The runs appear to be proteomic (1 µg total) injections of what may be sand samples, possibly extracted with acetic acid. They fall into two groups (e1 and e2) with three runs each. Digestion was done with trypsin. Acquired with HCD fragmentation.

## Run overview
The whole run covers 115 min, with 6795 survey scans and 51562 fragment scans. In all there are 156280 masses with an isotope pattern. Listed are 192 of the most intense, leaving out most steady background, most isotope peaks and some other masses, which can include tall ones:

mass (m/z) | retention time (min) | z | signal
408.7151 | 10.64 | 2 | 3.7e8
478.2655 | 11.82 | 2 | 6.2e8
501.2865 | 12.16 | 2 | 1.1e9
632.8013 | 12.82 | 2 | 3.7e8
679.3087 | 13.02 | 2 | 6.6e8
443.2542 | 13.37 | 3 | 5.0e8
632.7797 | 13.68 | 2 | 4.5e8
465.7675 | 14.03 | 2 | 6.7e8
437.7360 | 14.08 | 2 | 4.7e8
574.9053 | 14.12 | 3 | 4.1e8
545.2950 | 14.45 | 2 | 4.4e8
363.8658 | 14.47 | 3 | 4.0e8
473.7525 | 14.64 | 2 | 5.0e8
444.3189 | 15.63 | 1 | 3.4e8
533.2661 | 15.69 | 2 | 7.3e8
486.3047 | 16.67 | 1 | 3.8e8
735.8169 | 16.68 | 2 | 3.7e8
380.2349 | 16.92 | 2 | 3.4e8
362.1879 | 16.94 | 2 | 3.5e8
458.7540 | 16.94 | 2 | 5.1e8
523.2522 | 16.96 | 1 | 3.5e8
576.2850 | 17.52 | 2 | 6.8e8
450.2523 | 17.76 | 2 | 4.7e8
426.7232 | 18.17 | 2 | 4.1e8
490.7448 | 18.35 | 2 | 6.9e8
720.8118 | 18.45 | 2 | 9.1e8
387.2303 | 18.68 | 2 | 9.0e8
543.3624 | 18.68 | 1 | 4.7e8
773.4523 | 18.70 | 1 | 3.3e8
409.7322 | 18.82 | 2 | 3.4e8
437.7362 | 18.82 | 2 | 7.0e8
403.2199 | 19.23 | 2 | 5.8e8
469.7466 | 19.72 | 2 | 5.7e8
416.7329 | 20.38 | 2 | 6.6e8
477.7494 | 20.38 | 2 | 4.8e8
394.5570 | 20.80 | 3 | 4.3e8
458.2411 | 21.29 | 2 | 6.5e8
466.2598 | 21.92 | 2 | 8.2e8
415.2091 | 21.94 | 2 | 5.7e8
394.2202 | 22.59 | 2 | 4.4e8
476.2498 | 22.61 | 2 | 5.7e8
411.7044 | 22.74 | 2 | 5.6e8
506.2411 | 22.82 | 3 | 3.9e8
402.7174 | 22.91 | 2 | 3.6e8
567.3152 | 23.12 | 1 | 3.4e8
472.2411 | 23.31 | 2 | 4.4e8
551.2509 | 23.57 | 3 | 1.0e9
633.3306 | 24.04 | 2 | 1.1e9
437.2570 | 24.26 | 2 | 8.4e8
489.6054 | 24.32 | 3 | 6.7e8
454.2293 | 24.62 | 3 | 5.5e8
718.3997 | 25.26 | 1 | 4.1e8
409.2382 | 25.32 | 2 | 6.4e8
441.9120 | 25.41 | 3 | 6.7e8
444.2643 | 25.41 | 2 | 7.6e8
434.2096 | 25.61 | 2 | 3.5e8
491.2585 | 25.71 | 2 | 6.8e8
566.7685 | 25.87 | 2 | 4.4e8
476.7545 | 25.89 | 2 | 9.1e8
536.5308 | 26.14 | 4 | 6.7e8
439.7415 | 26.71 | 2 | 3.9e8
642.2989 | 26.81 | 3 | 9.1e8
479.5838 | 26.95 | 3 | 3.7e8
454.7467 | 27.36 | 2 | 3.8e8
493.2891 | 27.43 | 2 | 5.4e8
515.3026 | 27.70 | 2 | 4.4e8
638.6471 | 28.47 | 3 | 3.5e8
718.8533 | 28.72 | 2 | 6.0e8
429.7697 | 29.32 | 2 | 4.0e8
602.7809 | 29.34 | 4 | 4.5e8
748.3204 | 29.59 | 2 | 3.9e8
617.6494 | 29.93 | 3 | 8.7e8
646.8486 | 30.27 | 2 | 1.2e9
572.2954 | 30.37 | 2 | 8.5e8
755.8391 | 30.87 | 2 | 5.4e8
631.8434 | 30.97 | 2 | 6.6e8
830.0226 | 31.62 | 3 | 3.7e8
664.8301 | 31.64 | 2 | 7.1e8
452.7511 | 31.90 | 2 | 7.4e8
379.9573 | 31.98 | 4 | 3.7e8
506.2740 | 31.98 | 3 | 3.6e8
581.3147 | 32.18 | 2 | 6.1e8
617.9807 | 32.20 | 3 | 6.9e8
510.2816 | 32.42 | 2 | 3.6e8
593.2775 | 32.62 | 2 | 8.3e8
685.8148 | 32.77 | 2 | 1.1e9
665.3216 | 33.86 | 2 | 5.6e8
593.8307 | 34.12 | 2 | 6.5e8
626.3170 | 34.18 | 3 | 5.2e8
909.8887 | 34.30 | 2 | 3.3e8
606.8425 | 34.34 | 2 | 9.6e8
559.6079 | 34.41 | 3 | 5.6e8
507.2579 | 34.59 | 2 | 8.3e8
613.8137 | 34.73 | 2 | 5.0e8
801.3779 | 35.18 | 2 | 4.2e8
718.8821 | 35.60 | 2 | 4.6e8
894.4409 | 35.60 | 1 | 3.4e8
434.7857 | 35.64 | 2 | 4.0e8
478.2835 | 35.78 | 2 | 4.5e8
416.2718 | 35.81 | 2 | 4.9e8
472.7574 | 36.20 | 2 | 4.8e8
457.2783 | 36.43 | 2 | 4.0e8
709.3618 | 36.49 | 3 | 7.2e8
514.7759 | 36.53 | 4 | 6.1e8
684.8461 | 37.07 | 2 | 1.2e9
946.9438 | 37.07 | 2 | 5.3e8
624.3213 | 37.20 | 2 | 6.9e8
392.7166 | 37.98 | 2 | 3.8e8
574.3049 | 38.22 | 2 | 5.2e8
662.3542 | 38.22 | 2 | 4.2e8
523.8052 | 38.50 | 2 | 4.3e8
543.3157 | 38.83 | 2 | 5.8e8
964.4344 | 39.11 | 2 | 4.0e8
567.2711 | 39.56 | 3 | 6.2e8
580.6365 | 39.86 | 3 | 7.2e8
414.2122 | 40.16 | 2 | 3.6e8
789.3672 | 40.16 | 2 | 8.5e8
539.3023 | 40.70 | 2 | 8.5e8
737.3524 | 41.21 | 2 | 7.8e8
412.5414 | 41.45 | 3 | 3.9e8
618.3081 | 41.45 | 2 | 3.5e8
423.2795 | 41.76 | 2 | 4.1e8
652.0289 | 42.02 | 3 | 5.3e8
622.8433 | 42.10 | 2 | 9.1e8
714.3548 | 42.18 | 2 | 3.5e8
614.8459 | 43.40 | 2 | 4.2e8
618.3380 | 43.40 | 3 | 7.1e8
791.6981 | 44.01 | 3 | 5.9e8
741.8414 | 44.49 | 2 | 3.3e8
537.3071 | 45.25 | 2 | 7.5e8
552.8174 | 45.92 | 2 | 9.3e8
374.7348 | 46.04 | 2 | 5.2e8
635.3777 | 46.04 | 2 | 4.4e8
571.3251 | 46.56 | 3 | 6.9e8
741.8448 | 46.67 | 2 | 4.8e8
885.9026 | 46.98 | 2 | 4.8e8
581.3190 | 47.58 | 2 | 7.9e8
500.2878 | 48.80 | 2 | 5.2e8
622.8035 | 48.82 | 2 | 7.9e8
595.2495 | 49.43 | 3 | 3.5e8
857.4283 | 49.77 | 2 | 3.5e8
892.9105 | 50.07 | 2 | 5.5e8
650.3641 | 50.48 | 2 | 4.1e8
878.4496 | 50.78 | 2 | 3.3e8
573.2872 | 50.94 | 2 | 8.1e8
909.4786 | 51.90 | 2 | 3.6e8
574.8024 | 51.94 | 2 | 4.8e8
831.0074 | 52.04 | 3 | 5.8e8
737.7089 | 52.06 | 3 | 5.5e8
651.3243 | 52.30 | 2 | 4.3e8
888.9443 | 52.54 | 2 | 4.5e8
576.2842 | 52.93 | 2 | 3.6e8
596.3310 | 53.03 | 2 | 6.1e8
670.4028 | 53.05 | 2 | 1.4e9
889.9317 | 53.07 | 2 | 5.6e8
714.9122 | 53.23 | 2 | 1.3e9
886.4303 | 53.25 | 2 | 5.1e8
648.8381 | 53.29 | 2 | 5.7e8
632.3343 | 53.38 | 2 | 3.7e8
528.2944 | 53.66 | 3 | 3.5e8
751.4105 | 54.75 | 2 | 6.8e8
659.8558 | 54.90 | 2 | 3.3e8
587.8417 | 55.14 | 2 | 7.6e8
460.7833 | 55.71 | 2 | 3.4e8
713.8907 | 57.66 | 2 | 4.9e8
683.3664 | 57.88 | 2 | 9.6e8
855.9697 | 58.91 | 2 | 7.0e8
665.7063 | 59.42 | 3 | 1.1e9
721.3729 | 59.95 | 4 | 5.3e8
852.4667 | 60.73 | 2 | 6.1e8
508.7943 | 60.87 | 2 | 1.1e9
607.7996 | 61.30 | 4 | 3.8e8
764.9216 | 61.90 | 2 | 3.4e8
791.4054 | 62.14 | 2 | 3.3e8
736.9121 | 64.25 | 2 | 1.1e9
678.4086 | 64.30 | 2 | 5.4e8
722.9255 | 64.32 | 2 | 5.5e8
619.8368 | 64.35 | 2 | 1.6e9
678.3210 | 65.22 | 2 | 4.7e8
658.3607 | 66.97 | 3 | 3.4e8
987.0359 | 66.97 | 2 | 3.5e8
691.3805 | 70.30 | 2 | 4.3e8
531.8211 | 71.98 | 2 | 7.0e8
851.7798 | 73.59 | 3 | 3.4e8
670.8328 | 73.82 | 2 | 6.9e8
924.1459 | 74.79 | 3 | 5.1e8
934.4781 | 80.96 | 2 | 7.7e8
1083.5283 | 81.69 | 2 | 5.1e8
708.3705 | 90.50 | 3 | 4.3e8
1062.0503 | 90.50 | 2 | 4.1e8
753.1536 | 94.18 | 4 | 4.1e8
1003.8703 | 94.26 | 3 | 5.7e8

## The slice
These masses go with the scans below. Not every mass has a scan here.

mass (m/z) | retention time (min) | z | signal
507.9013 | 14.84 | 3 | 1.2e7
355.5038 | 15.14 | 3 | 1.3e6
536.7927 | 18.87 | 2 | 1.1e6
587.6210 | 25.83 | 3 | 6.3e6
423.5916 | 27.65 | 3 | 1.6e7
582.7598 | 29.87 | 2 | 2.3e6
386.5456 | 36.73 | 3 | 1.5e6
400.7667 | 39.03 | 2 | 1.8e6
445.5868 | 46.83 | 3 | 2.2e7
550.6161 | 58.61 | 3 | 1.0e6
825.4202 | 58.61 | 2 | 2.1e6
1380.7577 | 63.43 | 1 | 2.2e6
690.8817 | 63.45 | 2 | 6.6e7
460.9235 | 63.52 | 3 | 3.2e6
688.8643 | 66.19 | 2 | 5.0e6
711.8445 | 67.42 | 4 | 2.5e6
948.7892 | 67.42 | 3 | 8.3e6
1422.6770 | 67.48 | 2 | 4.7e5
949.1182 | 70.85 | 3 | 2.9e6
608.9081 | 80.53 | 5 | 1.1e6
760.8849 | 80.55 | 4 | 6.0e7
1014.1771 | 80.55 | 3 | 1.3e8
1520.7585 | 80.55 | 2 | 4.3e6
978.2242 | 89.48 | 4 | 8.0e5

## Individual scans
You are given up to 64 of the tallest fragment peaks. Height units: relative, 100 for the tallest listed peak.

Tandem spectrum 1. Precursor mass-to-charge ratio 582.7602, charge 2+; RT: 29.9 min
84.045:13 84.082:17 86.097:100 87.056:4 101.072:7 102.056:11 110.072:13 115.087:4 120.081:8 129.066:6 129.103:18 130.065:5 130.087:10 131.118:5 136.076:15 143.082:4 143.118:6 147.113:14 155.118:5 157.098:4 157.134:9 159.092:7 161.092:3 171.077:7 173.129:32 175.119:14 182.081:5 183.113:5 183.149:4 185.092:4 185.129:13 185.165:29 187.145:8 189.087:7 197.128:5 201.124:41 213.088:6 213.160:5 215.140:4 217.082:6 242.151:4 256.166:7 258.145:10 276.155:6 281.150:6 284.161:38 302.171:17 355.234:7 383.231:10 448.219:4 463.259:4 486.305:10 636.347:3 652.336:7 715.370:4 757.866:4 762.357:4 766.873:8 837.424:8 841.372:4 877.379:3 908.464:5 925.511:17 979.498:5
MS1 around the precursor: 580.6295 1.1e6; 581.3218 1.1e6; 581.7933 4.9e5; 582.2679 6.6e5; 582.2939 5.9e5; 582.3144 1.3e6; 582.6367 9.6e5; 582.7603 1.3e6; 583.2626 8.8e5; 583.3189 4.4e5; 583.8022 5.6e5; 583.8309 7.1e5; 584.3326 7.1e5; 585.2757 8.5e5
First choice: TDGSIQDWDK (confidence 50%) / STDYGTTYEK (confidence 10%)
Annotation, assuming the first:
84.045 13 immonium Q-NH3
84.082 17 immonium K-NH3
86.097 100 immonium L/I
87.056 4 ?
101.072 7 immonium Q
102.056 11 ?
110.072 13 ?
115.087 4 ?
120.081 8 ?
129.066 6 ?
129.103 18 y1-H2O
130.065 5 ?
130.087 10 y1-NH3
131.118 5 ?
136.076 15 ?
143.082 4 ?
143.118 6 ?
147.113 14 y1
155.118 5 ?
157.098 4 ?
157.134 9 ?
159.092 7 immonium W
161.092 3 ?
171.077 7 ?
173.129 32 ?
175.119 14 ?
182.081 5 ?
183.113 5 ?
183.149 4 ?
185.092 4 ?
185.129 13 ?
185.165 29 ?
187.145 8 ?
189.087 7 a2
197.128 5 ?
201.124 41 ?
213.088 6 ?
213.160 5 ?
215.140 4 ?
217.082 6 b2
242.151 4 ?
256.166 7 ?
258.145 10 internal GSI
276.155 6 ?
281.150 6 ?
284.161 38 ?
302.171 17 ?
355.234 7 ?
383.231 10 ?
448.219 4 y3
463.259 4 ?
486.305 10 ?
636.347 3 ?
652.336 7 ?
715.370 4 ?
757.866 4 ?
762.357 4 ?
766.873 8 ?
837.424 8 ?
841.372 4 ?
877.379 3 ?
908.464 5 ?
925.511 17 ?
979.498 5 ?

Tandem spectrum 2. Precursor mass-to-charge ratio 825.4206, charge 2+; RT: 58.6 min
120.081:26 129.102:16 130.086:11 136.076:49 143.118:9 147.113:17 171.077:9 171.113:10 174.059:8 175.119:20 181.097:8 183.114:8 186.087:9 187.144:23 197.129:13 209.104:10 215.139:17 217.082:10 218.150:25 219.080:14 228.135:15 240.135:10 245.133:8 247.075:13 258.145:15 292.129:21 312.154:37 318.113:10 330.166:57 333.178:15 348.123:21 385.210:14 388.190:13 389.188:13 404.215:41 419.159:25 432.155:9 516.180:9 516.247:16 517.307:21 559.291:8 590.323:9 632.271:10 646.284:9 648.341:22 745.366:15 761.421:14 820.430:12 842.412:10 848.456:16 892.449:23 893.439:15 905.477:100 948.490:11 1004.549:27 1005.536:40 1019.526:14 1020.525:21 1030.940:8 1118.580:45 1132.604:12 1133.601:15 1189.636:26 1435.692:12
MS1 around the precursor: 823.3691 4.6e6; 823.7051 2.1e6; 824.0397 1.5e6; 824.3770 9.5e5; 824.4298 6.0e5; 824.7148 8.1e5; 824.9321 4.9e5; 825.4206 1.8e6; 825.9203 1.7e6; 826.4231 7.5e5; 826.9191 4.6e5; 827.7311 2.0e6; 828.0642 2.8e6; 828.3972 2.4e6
First choice: ITDMANVGSLMIADAK (confidence 99%)
Annotation:
120.081 26 ?
129.102 16 y1-H2O
130.086 11 y1-NH3
136.076 49 ?
143.118 9 ?
147.113 17 y1
171.077 9 ?
171.113 10 ?
174.059 8 ?
175.119 20 ?
181.097 8 ?
183.114 8 ?
186.087 9 internal AN
187.144 23 a2
197.129 13 b2-H2O
209.104 10 ?
215.139 17 b2
217.082 10 internal TD
218.150 25 y2
219.080 14 internal DM-CO
228.135 15 ?
240.135 10 internal GSL-H2O
245.133 8 internal LM
247.075 13 internal DM
258.145 15 internal GSL
292.129 21 ?
312.154 37 b3-H2O
318.113 10 internal DMA
330.166 57 b3
333.178 15 y3
348.123 21 internal TDM
385.210 14 ?
388.190 13 ?
389.188 13 internal GSLM
404.215 41 y4
419.159 25 internal TDMA
432.155 9 internal DMAN
516.180 9 ?
516.247 16 ?
517.307 21 ?
559.291 8 ?
590.323 9 ?
632.271 10 ?
646.284 9 b6
648.341 22 y6
745.366 15 ?
761.421 14 y7
820.430 12 ?
842.412 10 ?
848.456 16 y8
892.449 23 ?
893.439 15 ?
905.477 100 y9
948.490 11 ?
1004.549 27 y10
1005.536 40 ?
1019.526 14 ?
1020.525 21 ?
1030.940 8 ?
1118.580 45 y11
1132.604 12 ?
1133.601 15 ?
1189.636 26 y12
1435.692 12 y14

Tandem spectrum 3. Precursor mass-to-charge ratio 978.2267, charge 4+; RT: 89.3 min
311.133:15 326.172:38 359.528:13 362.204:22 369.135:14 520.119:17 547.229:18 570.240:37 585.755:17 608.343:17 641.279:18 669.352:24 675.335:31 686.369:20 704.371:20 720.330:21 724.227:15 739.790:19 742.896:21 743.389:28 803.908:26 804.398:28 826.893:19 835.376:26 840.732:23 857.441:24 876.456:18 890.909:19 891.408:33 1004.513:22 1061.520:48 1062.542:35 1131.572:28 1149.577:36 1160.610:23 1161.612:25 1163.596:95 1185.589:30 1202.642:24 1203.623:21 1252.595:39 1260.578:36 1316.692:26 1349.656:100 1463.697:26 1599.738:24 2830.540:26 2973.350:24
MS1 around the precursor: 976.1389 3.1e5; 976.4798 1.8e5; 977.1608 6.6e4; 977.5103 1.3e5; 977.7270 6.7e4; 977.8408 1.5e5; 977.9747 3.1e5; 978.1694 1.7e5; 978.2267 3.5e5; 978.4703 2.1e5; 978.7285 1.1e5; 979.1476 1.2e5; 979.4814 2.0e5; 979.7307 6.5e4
First choice: VIFWSAIDEVLDPIDEDAVETSNPSTSTHMFVTNK with an M+2 precursor (confidence 90%)
Annotation:
311.133 15 ?
326.172 38 internal LDP
359.528 13 ?
362.204 22 y3
369.135 14 ?
520.119 17 ?
547.229 18 ?
570.240 37 internal PIDED
585.755 17 ?
608.343 17 y5
641.279 18 internal PIDEDA
669.352 24 ?
675.335 31 y12^2
686.369 20 b6-H2O
704.371 20 b6
720.330 21 ?
724.227 15 ?
739.790 19 ?
742.896 21 ?
743.389 28 ?
803.908 26 ?
804.398 28 ?
826.893 19 ?
835.376 26 ?
840.732 23 y23^3
857.441 24 ?
876.456 18 y7
890.909 19 y16^2
891.408 33 y16^2 isotope
1004.513 22 ?
1061.520 48 b9
1062.542 35 ?
1131.572 28 ?
1149.577 36 ?
1160.610 23 b10
1161.612 25 b10 isotope
1163.596 95 ?
1185.589 30 ?
1202.642 24 ?
1203.623 21 ?
1252.595 39 y11
1260.578 36 y23^2
1316.692 26 ?
1349.656 100 y12
1463.697 26 y13
1599.738 24 ?
2830.540 26 ?
2973.350 24 ?

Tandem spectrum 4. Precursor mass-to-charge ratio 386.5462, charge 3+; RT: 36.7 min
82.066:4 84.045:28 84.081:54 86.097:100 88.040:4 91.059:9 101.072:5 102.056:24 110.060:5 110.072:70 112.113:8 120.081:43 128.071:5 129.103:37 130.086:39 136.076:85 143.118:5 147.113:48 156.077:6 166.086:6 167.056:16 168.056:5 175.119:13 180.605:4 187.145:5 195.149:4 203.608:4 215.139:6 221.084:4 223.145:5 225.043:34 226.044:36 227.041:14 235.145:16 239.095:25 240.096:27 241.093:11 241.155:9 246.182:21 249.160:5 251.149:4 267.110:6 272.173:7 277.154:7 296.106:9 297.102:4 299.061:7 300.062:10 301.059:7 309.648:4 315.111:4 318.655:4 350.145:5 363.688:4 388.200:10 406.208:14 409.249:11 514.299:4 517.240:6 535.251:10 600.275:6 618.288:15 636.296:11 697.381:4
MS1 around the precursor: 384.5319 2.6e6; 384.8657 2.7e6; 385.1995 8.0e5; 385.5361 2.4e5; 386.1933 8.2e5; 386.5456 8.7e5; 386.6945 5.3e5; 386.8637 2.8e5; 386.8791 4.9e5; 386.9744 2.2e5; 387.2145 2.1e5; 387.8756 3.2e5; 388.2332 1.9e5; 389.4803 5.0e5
First choice: (+26.02)-EIHETLYVK (confidence 75%)
Annotation:
82.066 4 ?
84.045 28 immonium E-H2O
84.081 54 immonium K-NH3
86.097 100 immonium L/I
88.040 4 ?
91.059 9 ?
101.072 5 ?
102.056 24 immonium E
110.060 5 ?
110.072 70 immonium H
112.113 8 ?
120.081 43 ?
128.071 5 a1
129.103 37 y1-H2O
130.086 39 y1-NH3
136.076 85 immonium Y
143.118 5 ?
147.113 48 y1
156.077 6 ?
166.086 6 ?
167.056 16 ?
168.056 5 ?
175.119 13 ?
180.605 4 ?
187.145 5 internal TL-CO
195.149 4 ?
203.608 4 b3^2
215.139 6 internal TL
221.084 4 ?
223.145 5 ?
225.043 34 ?
226.044 36 ?
227.041 14 ?
235.145 16 ?
239.095 25 ?
240.096 27 ?
241.093 11 ?
241.155 9 a2
246.182 21 y2
249.160 5 internal LY-CO
251.149 4 internal IH
267.110 6 internal HE
272.173 7 ?
277.154 7 internal LY
296.106 9 ?
297.102 4 ?
299.061 7 ?
300.062 10 ?
301.059 7 ?
309.648 4 b5-H2O^2
315.111 4 ?
318.655 4 b5^2
350.145 5 ?
363.688 4 ?
388.200 10 b3-H2O
406.208 14 b3
409.249 11 y3
514.299 4 ?
517.240 6 b4-H2O
535.251 10 b4
600.275 6 ?
618.288 15 b5-H2O
636.296 11 b5
697.381 4 ?

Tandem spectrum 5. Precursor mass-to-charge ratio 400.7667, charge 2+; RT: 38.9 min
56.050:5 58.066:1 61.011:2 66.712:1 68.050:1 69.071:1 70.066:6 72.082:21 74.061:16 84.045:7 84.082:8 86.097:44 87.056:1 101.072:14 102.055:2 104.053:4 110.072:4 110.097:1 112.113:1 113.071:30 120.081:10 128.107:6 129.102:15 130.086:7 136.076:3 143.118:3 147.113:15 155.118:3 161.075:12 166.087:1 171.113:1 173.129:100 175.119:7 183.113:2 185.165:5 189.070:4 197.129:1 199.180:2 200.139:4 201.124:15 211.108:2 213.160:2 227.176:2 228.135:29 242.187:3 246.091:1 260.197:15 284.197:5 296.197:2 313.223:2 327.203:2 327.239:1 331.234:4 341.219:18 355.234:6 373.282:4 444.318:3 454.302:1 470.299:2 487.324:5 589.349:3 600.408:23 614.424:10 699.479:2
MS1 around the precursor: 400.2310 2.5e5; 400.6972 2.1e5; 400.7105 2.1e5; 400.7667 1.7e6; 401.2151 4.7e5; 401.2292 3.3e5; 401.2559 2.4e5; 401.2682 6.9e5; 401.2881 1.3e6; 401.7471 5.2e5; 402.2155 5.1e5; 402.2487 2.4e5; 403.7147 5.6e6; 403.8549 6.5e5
First choice: TVLNILK (confidence 99%)
Annotation:
56.050 5 ?
58.066 1 ?
61.011 2 ?
66.712 1 ?
68.050 1 ?
69.071 1 ?
70.066 6 ?
72.082 21 immonium V
74.061 16 a1
84.045 7 ?
84.082 8 immonium K-NH3
86.097 44 immonium L/I
87.056 1 immonium N
101.072 14 ?
102.055 2 ?
104.053 4 ?
110.072 4 ?
110.097 1 ?
112.113 1 ?
113.071 30 ?
120.081 10 ?
128.107 6 ?
129.102 15 y1-H2O
130.086 7 y1-NH3
136.076 3 ?
143.118 3 ?
147.113 15 y1
155.118 3 ?
161.075 12 ?
166.087 1 ?
171.113 1 ?
173.129 100 a2
175.119 7 ?
183.113 2 b2-H2O
185.165 5 internal VL-CO
189.070 4 ?
197.129 1 ?
199.180 2 internal IL-CO
200.139 4 internal LN-CO
201.124 15 b2
211.108 2 ?
213.160 2 internal VL
227.176 2 internal IL
228.135 29 internal LN
242.187 3 y2-H2O
246.091 1 ?
260.197 15 y2
284.197 5 ?
296.197 2 b3-H2O
313.223 2 ?
327.203 2 internal VLN
327.239 1 ?
331.234 4 ?
341.219 18 internal LNI
355.234 6 ?
373.282 4 y3
444.318 3 ?
454.302 1 internal LNIL
470.299 2 y4-NH3
487.324 5 y4
589.349 3 ?
600.408 23 y5
614.424 10 ?
699.479 2 y6

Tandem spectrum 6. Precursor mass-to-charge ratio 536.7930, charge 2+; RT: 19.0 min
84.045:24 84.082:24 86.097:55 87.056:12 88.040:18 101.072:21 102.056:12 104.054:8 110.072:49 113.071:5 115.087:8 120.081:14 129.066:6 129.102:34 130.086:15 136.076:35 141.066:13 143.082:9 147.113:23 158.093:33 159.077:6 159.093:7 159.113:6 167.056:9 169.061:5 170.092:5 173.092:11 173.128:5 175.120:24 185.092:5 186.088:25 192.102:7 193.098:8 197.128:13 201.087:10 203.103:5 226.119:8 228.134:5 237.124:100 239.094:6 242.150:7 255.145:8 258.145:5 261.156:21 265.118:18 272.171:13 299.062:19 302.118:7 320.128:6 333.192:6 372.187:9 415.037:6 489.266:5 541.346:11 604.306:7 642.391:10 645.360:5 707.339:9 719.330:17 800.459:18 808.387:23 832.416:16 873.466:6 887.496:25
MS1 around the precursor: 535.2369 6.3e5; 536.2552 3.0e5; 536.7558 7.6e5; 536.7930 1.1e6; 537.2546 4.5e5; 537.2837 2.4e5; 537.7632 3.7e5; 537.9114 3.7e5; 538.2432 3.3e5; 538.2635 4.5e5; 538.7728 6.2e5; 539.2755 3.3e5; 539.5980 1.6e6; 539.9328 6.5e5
First choice: NASGTTGLVPR (confidence 99%)
Annotation:
84.045 24 ?
84.082 24 ?
86.097 55 immonium L/I
87.056 12 a1
88.040 18 ?
101.072 21 ?
102.056 12 ?
104.054 8 ?
110.072 49 ?
113.071 5 ?
115.087 8 ?
120.081 14 ?
129.066 6 ?
129.102 34 ?
130.086 15 ?
136.076 35 ?
141.066 13 ?
143.082 9 ?
147.113 23 ?
158.093 33 a2
159.077 6 ?
159.093 7 ?
159.113 6 ?
167.056 9 ?
169.061 5 b2-NH3
170.092 5 ?
173.092 11 ?
173.128 5 ?
175.120 24 y1
185.092 5 ?
186.088 25 b2
192.102 7 ?
193.098 8 ?
197.128 13 ?
201.087 10 ?
203.103 5 ?
226.119 8 ?
228.134 5 ?
237.124 100 ?
239.094 6 ?
242.150 7 ?
255.145 8 y2-NH3
258.145 5 ?
261.156 21 ?
265.118 18 ?
272.171 13 y2
299.062 19 ?
302.118 7 ?
320.128 6 ?
333.192 6 ?
372.187 9 ?
415.037 6 ?
489.266 5 ?
541.346 11 y5
604.306 7 ?
642.391 10 y6
645.360 5 ?
707.339 9 ?
719.330 17 ?
800.459 18 y8
808.387 23 ?
832.416 16 ?
873.466 6 ?
887.496 25 y9

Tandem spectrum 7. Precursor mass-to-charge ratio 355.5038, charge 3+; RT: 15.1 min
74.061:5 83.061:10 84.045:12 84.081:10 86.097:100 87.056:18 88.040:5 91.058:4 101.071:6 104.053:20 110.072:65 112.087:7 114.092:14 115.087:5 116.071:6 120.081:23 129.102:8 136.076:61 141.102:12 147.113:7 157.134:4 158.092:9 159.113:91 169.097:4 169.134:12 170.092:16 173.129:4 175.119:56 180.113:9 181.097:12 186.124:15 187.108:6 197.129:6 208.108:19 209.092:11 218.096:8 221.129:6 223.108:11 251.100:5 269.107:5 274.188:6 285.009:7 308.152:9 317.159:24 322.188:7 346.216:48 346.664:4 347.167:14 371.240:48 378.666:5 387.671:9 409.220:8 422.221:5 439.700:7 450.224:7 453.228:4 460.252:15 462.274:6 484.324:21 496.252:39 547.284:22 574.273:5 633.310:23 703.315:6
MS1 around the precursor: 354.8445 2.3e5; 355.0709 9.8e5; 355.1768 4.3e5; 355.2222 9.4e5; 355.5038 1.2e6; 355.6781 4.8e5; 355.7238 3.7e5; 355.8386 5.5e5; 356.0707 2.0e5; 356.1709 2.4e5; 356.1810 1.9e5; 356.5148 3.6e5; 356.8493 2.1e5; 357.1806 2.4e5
First choice: SVNMHSSFR (confidence 99%)
Annotation:
74.061 5 ?
83.061 10 ?
84.045 12 ?
84.081 10 ?
86.097 100 ?
87.056 18 immonium N
88.040 5 ?
91.058 4 ?
101.071 6 ?
104.053 20 immonium M
110.072 65 immonium H
112.087 7 immonium R-NH3
114.092 14 ?
115.087 5 ?
116.071 6 ?
120.081 23 immonium F
129.102 8 ?
136.076 61 ?
141.102 12 ?
147.113 7 ?
157.134 4 ?
158.092 9 y1-NH3
159.113 91 a2
169.097 4 b2-H2O
169.134 12 ?
170.092 16 ?
173.129 4 ?
175.119 56 y1
180.113 9 ?
181.097 12 ?
186.124 15 ?
187.108 6 b2
197.129 6 ?
208.108 19 ?
209.092 11 ?
218.096 8 ?
221.129 6 ?
223.108 11 ?
251.100 5 ?
269.107 5 ?
274.188 6 ?
285.009 7 ?
308.152 9 y5-H2O^2
317.159 24 y5^2
322.188 7 y2
346.216 48 ?
346.664 4 ?
347.167 14 ?
371.240 48 ?
378.666 5 ?
387.671 9 ?
409.220 8 y3
422.221 5 ?
439.700 7 y7^2
450.224 7 ?
453.228 4 ?
460.252 15 ?
462.274 6 ?
484.324 21 ?
496.252 39 y4
547.284 22 ?
574.273 5 ?
633.310 23 y5
703.315 6 ?

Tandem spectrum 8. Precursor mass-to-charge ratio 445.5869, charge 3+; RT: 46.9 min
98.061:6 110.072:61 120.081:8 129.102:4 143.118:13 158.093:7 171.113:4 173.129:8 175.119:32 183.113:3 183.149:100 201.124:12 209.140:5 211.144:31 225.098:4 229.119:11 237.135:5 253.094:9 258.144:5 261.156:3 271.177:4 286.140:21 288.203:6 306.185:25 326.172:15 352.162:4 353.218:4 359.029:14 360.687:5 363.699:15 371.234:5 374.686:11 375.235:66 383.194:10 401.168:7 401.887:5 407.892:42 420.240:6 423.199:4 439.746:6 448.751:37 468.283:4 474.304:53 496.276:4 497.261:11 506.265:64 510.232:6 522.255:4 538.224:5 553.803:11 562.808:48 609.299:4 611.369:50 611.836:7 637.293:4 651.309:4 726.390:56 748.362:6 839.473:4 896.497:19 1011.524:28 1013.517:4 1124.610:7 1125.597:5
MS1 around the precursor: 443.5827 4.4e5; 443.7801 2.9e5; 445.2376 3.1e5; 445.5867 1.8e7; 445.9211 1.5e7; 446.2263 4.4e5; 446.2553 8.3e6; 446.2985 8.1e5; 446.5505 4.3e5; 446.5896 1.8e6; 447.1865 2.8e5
First choice: LPLDGIDHVSIR (confidence 99%)
Annotation:
98.061 6 ?
110.072 61 immonium H
120.081 8 ?
129.102 4 ?
143.118 13 internal GI-CO
158.093 7 y1-NH3
171.113 4 internal GI
173.129 8 internal SI-CO
175.119 32 y1
183.113 3 internal SI-H2O
183.149 100 a2
201.124 12 internal SI
209.140 5 internal HV-CO
211.144 31 b2
225.098 4 internal DH-CO
229.119 11 internal LD
237.135 5 internal HV
253.094 9 internal DH
258.144 5 ?
261.156 3 ?
271.177 4 y2-NH3
286.140 21 internal LDG
288.203 6 y2
306.185 25 y5^2
326.172 15 internal PLD
352.162 4 internal DHV
353.218 4 ?
359.029 14 ?
360.687 5 ?
363.699 15 y6^2
371.234 5 ?
374.686 11 ?
375.235 66 y3
383.194 10 internal PLDG
401.168 7 internal DGID
401.887 5 ?
407.892 42 y11^3
420.240 6 y7^2
423.199 4 internal GIDH
439.746 6 y8-H2O^2
448.751 37 y8^2
468.283 4 a5
474.304 53 y4
496.276 4 b5
497.261 11 y9-H2O^2
506.265 64 y9^2
510.232 6 ?
522.255 4 ?
538.224 5 ?
553.803 11 y10-H2O^2
562.808 48 y10^2
609.299 4 ?
611.369 50 y5
611.836 7 ?
637.293 4 ?
651.309 4 ?
726.390 56 y6
748.362 6 ?
839.473 4 y7
896.497 19 y8
1011.524 28 y9
1013.517 4 ?
1124.610 7 y10
1125.597 5 ?

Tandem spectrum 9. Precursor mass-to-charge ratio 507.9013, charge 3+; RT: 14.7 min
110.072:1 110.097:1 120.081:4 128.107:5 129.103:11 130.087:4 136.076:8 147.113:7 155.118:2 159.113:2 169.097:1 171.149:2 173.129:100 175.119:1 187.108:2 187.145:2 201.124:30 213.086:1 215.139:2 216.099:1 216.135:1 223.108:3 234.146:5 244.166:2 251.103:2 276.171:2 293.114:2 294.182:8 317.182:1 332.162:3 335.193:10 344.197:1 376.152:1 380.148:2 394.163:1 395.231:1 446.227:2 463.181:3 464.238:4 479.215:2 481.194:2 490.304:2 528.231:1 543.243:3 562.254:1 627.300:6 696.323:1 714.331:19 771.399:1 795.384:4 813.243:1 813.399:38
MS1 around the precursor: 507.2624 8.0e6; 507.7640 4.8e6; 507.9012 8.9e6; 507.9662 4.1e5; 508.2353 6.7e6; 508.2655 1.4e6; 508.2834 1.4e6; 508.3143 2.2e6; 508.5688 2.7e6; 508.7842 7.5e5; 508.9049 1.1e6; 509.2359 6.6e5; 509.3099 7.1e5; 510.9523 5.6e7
First choice: PPNESPSNGVAHC(+57.02)R (confidence 30%) / DHLAVYC(+57.02)QVEC(+57.02)K (confidence 5%)
Annotation, assuming the first:
110.072 1 immonium H
110.097 1 ?
120.081 4 ?
128.107 5 ?
129.103 11 ?
130.087 4 ?
136.076 8 ?
147.113 7 ?
155.118 2 ?
159.113 2 ?
169.097 1 ?
171.149 2 ?
173.129 100 ?
175.119 1 y1
187.108 2 ?
187.145 2 ?
201.124 30 ?
213.086 1 ?
215.139 2 ?
216.099 1 ?
216.135 1 ?
223.108 3 ?
234.146 5 ?
244.166 2 ?
251.103 2 ?
276.171 2 ?
293.114 2 ?
294.182 8 ?
317.182 1 ?
332.162 3 ?
335.193 10 ?
344.197 1 ?
376.152 1 ?
380.148 2 ?
394.163 1 ?
395.231 1 ?
446.227 2 ?
463.181 3 ?
464.238 4 ?
479.215 2 ?
481.194 2 ?
490.304 2 ?
528.231 1 ?
543.243 3 y4
562.254 1 ?
627.300 6 ?
696.323 1 ?
714.331 19 ?
771.399 1 ?
795.384 4 ?
813.243 1 ?
813.399 38 ?

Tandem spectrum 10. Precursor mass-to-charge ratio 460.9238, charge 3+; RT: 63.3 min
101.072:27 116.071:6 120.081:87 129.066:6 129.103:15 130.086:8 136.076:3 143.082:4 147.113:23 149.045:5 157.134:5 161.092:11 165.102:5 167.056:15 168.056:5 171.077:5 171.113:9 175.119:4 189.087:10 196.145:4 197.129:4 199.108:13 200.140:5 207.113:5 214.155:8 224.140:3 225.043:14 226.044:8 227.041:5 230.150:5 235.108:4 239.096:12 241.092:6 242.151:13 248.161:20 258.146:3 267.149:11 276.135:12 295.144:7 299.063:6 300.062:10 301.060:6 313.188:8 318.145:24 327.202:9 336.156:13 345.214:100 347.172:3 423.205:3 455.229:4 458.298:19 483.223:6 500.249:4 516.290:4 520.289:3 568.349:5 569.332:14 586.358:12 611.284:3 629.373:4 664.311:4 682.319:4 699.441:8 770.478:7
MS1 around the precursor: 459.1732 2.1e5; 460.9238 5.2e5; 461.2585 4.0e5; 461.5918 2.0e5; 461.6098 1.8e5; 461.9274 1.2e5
First choice: TSFFQALQIPTK (confidence 99%)
Annotation:
101.072 27 immonium Q
116.071 6 y2-NH3^2
120.081 87 immonium F
129.066 6 ?
129.103 15 y1-H2O
130.086 8 y1-NH3
136.076 3 ?
143.082 4 ?
147.113 23 y1
149.045 5 ?
157.134 5 ?
161.092 11 a2
165.102 5 ?
167.056 15 ?
168.056 5 ?
171.077 5 b2-H2O
171.113 9 internal PT-CO
175.119 4 ?
189.087 10 b2
196.145 4 ?
197.129 4 ?
199.108 13 internal PT
200.140 5 ?
207.113 5 internal SF-CO
214.155 8 internal LQ-CO
224.140 3 ?
225.043 14 ?
226.044 8 ?
227.041 5 ?
230.150 5 y2-H2O
235.108 4 internal SF
239.096 12 ?
241.092 6 ?
242.151 13 internal LQ
248.161 20 y2
258.146 3 ?
267.149 11 internal FF-CO
276.135 12 internal FQ
295.144 7 internal FF
299.063 6 ?
300.062 10 ?
301.060 6 ?
313.188 8 internal QAL
318.145 24 b3-H2O
327.202 9 y3-H2O
336.156 13 b3
345.214 100 y3
347.172 3 internal FQA
423.205 3 internal FFQ
455.229 4 a4
458.298 19 y4
483.223 6 b4
500.249 4 ?
516.290 4 ?
520.289 3 ?
568.349 5 y5-H2O
569.332 14 y5-NH3
586.358 12 y5
611.284 3 b5
629.373 4 ?
664.311 4 b6-H2O
682.319 4 b6
699.441 8 y6
770.478 7 y7

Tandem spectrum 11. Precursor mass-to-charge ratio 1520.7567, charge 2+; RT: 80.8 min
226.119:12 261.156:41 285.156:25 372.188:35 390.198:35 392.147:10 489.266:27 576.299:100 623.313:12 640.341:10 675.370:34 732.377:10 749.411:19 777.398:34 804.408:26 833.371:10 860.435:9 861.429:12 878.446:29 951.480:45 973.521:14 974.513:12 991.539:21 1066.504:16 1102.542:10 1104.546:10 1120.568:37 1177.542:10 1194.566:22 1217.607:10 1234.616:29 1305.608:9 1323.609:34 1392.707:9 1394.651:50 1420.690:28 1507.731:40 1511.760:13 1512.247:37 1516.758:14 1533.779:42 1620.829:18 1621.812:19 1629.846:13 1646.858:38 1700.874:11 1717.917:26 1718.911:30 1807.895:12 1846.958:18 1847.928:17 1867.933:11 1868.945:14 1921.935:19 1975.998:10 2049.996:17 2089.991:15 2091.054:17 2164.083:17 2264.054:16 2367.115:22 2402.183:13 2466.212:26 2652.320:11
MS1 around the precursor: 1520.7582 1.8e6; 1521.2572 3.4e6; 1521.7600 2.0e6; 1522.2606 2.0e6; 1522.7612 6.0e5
First choice: GNILNQHTLENWLLAEQDFEVSVENK (confidence 99%)
Annotation:
226.119 12 ?
261.156 41 y2
285.156 25 b3
372.188 35 y3-H2O
390.198 35 y3
392.147 10 internal DFE
489.266 27 y4
576.299 100 y5
623.313 12 b6-NH3
640.341 10 b6
675.370 34 y6
732.377 10 ?
749.411 19 ?
777.398 34 b7
804.408 26 y7
833.371 10 ?
860.435 9 b8-H2O
861.429 12 b8-NH3
878.446 29 b8
951.480 45 y8
973.521 14 b9-H2O
974.513 12 b9-NH3
991.539 21 b9
1066.504 16 y9
1102.542 10 ?
1104.546 10 ?
1120.568 37 b10
1177.542 10 y10-NH3
1194.566 22 y10
1217.607 10 b11-NH3
1234.616 29 b11
1305.608 9 y11-H2O
1323.609 34 y11
1392.707 9 a12
1394.651 50 y12
1420.690 28 b12
1507.731 40 y13
1511.760 13 parent-H2O^2
1512.247 37 parent-NH3^2
1516.758 14 b13-NH3
1533.779 42 b13
1620.829 18 y14
1621.812 19 ?
1629.846 13 b14-NH3
1646.858 38 b14
1700.874 11 b15-NH3
1717.917 26 b15
1718.911 30 b15 isotope
1807.895 12 ?
1846.958 18 b16
1847.928 17 ?
1867.933 11 ?
1868.945 14 ?
1921.935 19 ?
1975.998 10 ?
2049.996 17 y17
2089.991 15 ?
2091.054 17 ?
2164.083 17 ?
2264.054 16 ?
2367.115 22 ?
2402.183 13 ?
2466.212 26 ?
2652.320 11 ?

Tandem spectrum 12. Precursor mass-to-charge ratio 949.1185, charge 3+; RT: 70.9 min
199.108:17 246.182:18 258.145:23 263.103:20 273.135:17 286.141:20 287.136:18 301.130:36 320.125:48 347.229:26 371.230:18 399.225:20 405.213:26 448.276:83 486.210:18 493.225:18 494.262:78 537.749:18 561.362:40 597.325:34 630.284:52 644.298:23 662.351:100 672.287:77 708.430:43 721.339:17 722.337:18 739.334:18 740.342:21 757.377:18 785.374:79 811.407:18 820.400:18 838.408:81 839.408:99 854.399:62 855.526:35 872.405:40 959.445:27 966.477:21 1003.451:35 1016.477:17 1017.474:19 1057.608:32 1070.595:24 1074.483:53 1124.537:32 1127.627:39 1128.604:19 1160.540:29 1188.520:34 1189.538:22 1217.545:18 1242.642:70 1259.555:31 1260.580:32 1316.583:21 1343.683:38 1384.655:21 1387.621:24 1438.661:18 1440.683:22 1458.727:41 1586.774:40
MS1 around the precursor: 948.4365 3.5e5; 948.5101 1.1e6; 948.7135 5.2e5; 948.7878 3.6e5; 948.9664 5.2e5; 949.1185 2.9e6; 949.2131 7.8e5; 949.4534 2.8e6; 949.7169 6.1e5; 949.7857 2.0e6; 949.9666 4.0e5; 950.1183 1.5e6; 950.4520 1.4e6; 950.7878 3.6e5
First choice: HYGAGWLSMANAGADTN(+0.98)GSQFFITTVK (confidence 95%)
Annotation:
199.108 17 ?
246.182 18 y2
258.145 23 ?
263.103 20 ?
273.135 17 a2
286.141 20 ?
287.136 18 ?
301.130 36 b2
320.125 48 ?
347.229 26 y3
371.230 18 ?
399.225 20 ?
405.213 26 ?
448.276 83 y4
486.210 18 b5
493.225 18 b9-H2O^2
494.262 78 ?
537.749 18 b10^2
561.362 40 y5
597.325 34 ?
630.284 52 b12^2
644.298 23 a6
662.351 100 ?
672.287 77 b6
708.430 43 y6
721.339 17 y13-NH3^2
722.337 18 ?
739.334 18 ?
740.342 21 ?
757.377 18 a7
785.374 79 b7
811.407 18 ?
820.400 18 y16-H2O^2
838.408 81 ?
839.408 99 ?
854.399 62 b8-H2O
855.526 35 ?
872.405 40 b8
959.445 27 ?
966.477 21 ?
1003.451 35 b9
1016.477 17 ?
1017.474 19 ?
1057.608 32 ?
1070.595 24 y9
1074.483 53 b10
1124.537 32 ?
1127.627 39 ?
1128.604 19 ?
1160.540 29 a11
1188.520 34 b11
1189.538 22 ?
1217.545 18 ?
1242.642 70 y11
1259.555 31 b12
1260.580 32 ?
1316.583 21 b13
1343.683 38 y12
1384.655 21 ?
1387.621 24 b14
1438.661 18 ?
1440.683 22 ?
1458.727 41 y13
1586.774 40 y15

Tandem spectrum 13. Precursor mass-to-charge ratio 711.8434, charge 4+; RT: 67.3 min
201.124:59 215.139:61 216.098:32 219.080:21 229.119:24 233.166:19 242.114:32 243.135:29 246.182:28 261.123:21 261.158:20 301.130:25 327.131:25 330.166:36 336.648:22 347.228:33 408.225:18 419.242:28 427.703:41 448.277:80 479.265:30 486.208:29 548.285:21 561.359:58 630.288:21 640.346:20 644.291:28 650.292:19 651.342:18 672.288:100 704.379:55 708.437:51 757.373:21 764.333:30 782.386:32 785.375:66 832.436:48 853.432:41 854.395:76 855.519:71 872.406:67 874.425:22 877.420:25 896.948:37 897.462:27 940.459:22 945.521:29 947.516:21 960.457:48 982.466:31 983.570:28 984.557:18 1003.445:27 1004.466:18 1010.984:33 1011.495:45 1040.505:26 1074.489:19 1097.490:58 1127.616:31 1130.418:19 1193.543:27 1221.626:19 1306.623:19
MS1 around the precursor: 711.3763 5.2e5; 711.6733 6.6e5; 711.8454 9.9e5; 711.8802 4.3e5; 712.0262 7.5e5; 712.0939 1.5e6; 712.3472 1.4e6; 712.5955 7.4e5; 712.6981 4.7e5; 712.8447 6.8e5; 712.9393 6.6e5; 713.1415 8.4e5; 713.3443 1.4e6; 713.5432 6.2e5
Compared with scan 12, the neutral mass is about 0.99 Da lighter. Shared peaks include scan 12's b9, b10, b12^2, y2, y3, y4, y5 and y6.
First choice: HYGAGWLSMANAGADTNGSQFFITTVK (confidence 99%)
Annotation:
201.124 59 ?
215.139 61 ?
216.098 32 ?
219.080 21 ?
229.119 24 ?
233.166 19 ?
242.114 32 ?
243.135 29 ?
246.182 28 y2
261.123 21 ?
261.158 20 ?
301.130 25 b2
327.131 25 ?
330.166 36 ?
336.648 22 b6^2
347.228 33 y3
408.225 18 ?
419.242 28 y7-H2O^2
427.703 41 b8-H2O^2
448.277 80 y4
479.265 30 ?
486.208 29 b5
548.285 21 ?
561.359 58 y5
630.288 21 b12^2
640.346 20 ?
644.291 28 a6
650.292 19 b13-NH3^2
651.342 18 ?
672.288 100 b6
704.379 55 ?
708.437 51 y6
757.373 21 ?
764.333 30 ?
782.386 32 ?
785.375 66 b7
832.436 48 ?
853.432 41 ?
854.395 76 b8-H2O
855.519 71 ?
872.406 67 b8
874.425 22 ?
877.420 25 y17-NH3^2
896.948 37 ?
897.462 27 ?
940.459 22 ?
945.521 29 ?
947.516 21 ?
960.457 48 ?
982.466 31 ?
983.570 28 y8
984.557 18 ?
1003.445 27 b9
1004.466 18 ?
1010.984 33 ?
1011.495 45 ?
1040.505 26 ?
1074.489 19 b10
1097.490 58 ?
1127.616 31 y10
1130.418 19 ?
1193.543 27 ?
1221.626 19 ?
1306.623 19 ?

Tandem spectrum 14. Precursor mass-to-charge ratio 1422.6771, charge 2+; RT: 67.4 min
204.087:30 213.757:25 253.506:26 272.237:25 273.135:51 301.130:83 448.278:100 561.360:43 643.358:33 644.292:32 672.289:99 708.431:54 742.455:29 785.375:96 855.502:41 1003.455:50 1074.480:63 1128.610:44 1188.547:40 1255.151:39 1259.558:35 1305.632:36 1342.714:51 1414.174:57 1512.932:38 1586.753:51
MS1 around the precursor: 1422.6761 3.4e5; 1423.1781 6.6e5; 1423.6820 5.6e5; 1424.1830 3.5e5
The same neutral mass as scan 13, in a different charge state and at about the same time. Recurring here: that scan's b2, b6, b7, b9, b10, y4, y5 and y6.
First choice: HYGAGWLSMANAGADTNGSQFFITTVK (confidence 90%)
Annotation:
204.087 30 ?
213.757 25 ?
253.506 26 ?
272.237 25 ?
273.135 51 a2
301.130 83 b2
448.278 100 y4
561.360 43 y5
643.358 33 ?
644.292 32 a6
672.289 99 b6
708.431 54 y6
742.455 29 ?
785.375 96 b7
855.502 41 y7
1003.455 50 b9
1074.480 63 b10
1128.610 44 ?
1188.547 40 b11
1255.151 39 ?
1259.558 35 b12
1305.632 36 ?
1342.714 51 y12
1414.174 57 parent-NH3^2
1512.932 38 ?
1586.753 51 ?

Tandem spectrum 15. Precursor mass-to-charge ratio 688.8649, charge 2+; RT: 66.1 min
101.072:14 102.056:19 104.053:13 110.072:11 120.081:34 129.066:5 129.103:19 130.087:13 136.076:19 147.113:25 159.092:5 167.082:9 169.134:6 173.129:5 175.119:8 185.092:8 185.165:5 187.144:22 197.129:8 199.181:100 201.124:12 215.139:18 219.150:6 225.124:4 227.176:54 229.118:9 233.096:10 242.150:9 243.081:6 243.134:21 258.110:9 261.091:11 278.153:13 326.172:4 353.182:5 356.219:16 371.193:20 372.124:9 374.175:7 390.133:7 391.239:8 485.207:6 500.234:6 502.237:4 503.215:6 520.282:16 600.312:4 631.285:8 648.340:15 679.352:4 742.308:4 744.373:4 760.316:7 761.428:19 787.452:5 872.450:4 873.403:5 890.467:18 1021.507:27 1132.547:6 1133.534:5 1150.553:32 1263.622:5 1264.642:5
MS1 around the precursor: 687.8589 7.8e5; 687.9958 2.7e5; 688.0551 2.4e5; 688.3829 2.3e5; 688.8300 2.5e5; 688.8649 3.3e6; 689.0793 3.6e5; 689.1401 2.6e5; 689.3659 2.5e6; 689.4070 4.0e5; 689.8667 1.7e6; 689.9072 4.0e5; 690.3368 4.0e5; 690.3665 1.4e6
First choice: LLEMELQEIMK (confidence 99%)
Annotation:
101.072 14 immonium Q
102.056 19 immonium E
104.053 13 immonium M
110.072 11 ?
120.081 34 ?
129.066 5 ?
129.103 19 y1-H2O
130.087 13 y1-NH3
136.076 19 ?
147.113 25 y1
159.092 5 ?
167.082 9 ?
169.134 6 ?
173.129 5 ?
175.119 8 ?
185.092 8 ?
185.165 5 ?
187.144 22 ?
197.129 8 ?
199.181 100 a2
201.124 12 ?
215.139 18 internal LE-CO
219.150 6 ?
225.124 4 internal LE-H2O
227.176 54 b2
229.118 9 ?
233.096 10 internal EM-CO
242.150 9 internal LQ
243.081 6 internal EM-H2O
243.134 21 internal LE
258.110 9 internal QE
261.091 11 internal EM
278.153 13 y2
326.172 4 ?
353.182 5 internal ELQ-H2O
356.219 16 b3
371.193 20 internal ELQ
372.124 9 internal EME-H2O
374.175 7 internal LEM
390.133 7 internal EME
391.239 8 y3
485.207 6 ?
500.234 6 internal ELQE
502.237 4 internal MELQ
503.215 6 internal LEME
520.282 16 y4
600.312 4 ?
631.285 8 ?
648.340 15 y5
679.352 4 ?
742.308 4 ?
744.373 4 ?
760.316 7 ?
761.428 19 y6
787.452 5 ?
872.450 4 y7-H2O
873.403 5 ?
890.467 18 y7
1021.507 27 y8
1132.547 6 y9-H2O
1133.534 5 y9-NH3
1150.553 32 y9
1263.622 5 y10
1264.642 5 ?

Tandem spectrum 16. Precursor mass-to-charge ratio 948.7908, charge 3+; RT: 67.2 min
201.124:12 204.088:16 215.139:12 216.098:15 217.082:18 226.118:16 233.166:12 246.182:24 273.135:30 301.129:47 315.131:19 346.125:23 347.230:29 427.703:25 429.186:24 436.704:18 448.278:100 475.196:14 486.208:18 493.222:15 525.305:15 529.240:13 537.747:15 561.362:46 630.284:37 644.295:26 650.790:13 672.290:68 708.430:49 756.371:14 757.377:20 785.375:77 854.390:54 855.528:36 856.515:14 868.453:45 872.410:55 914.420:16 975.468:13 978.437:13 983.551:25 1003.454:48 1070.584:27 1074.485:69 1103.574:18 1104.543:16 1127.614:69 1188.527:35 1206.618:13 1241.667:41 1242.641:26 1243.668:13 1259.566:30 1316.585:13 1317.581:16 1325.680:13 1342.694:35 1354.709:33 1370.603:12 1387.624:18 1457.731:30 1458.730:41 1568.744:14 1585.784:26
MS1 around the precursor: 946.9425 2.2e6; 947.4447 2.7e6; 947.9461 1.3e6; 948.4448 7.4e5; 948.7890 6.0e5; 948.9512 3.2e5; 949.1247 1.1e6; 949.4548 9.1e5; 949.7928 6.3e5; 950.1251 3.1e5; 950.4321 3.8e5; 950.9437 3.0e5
The same neutral mass as scan 13, at another charge and at about the same time. Shared peaks include scan 13's b12^2, y2, y3, y4, y5, y6, y8 and y10.
First choice: HYGAGWLSMANAGADTNGSQFFITTVK (confidence 99%)
Annotation:
201.124 12 internal LS
204.088 16 ?
215.139 12 internal IT
216.098 15 internal TN
217.082 18 internal DT
226.118 16 ?
233.166 12 ?
246.182 24 y2
273.135 30 a2
301.129 47 b2
315.131 19 internal AGAD
346.125 23 ?
347.230 29 y3
427.703 25 b8-H2O^2
429.186 24 b4
436.704 18 b8^2
448.278 100 y4
475.196 14 ?
486.208 18 b5
493.222 15 b9-H2O^2
525.305 15 ?
529.240 13 ?
537.747 15 b10^2
561.362 46 y5
630.284 37 b12^2
644.295 26 a6
650.790 13 ?
672.290 68 b6
708.430 49 y6
756.371 14 y14-NH3^2
757.377 20 a7
785.375 77 b7
854.390 54 b8-H2O
855.528 36 ?
856.515 14 ?
868.453 45 ?
872.410 55 b8
914.420 16 ?
975.468 13 ?
978.437 13 ?
983.551 25 y8
1003.454 48 b9
1070.584 27 y9
1074.485 69 b10
1103.574 18 ?
1104.543 16 ?
1127.614 69 y10
1188.527 35 b11
1206.618 13 ?
1241.667 41 y11
1242.641 26 ?
1243.668 13 ?
1259.566 30 b12
1316.585 13 b13
1317.581 16 b13 isotope
1325.680 13 y12-NH3
1342.694 35 y12
1354.709 33 ?
1370.603 12 b14-NH3
1387.624 18 b14
1457.731 30 y13
1458.730 41 y13 isotope
1568.744 14 y15-NH3
1585.784 26 y15

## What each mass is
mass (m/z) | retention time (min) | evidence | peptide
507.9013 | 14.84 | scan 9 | PPNESPSNGVAHC(+57.02)R (only a guess)
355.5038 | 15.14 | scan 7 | SVNMHSSFR
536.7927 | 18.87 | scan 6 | NASGTTGLVPR
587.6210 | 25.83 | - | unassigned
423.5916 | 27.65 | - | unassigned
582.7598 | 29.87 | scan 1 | TDGSIQDWDK (uncertain)
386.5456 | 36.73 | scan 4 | (+26.02)-EIHETLYVK (uncertain)
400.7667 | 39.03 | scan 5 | TVLNILK
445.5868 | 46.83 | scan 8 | LPLDGIDHVSIR
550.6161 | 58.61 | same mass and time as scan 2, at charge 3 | ITDMANVGSLMIADAK
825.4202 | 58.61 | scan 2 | ITDMANVGSLMIADAK
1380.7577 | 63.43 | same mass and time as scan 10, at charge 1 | TSFFQALQIPTK
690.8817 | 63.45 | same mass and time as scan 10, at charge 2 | TSFFQALQIPTK
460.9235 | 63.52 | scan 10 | TSFFQALQIPTK
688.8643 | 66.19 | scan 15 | LLEMELQEIMK
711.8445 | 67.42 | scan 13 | HYGAGWLSMANAGADTNGSQFFITTVK
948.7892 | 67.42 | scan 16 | HYGAGWLSMANAGADTNGSQFFITTVK
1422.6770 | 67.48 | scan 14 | HYGAGWLSMANAGADTNGSQFFITTVK
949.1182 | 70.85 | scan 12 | HYGAGWLSMANAGADTN(+0.98)GSQFFITTVK
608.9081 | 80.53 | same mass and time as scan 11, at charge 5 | GNILNQHTLENWLLAEQDFEVSVENK
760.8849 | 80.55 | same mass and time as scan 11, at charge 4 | GNILNQHTLENWLLAEQDFEVSVENK
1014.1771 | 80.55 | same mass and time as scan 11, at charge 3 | GNILNQHTLENWLLAEQDFEVSVENK
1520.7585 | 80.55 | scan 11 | GNILNQHTLENWLLAEQDFEVSVENK
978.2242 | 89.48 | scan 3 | VIFWSAIDEVLDPIDEDAVETSNPSTSTHMFVTNK with an M+2 precursor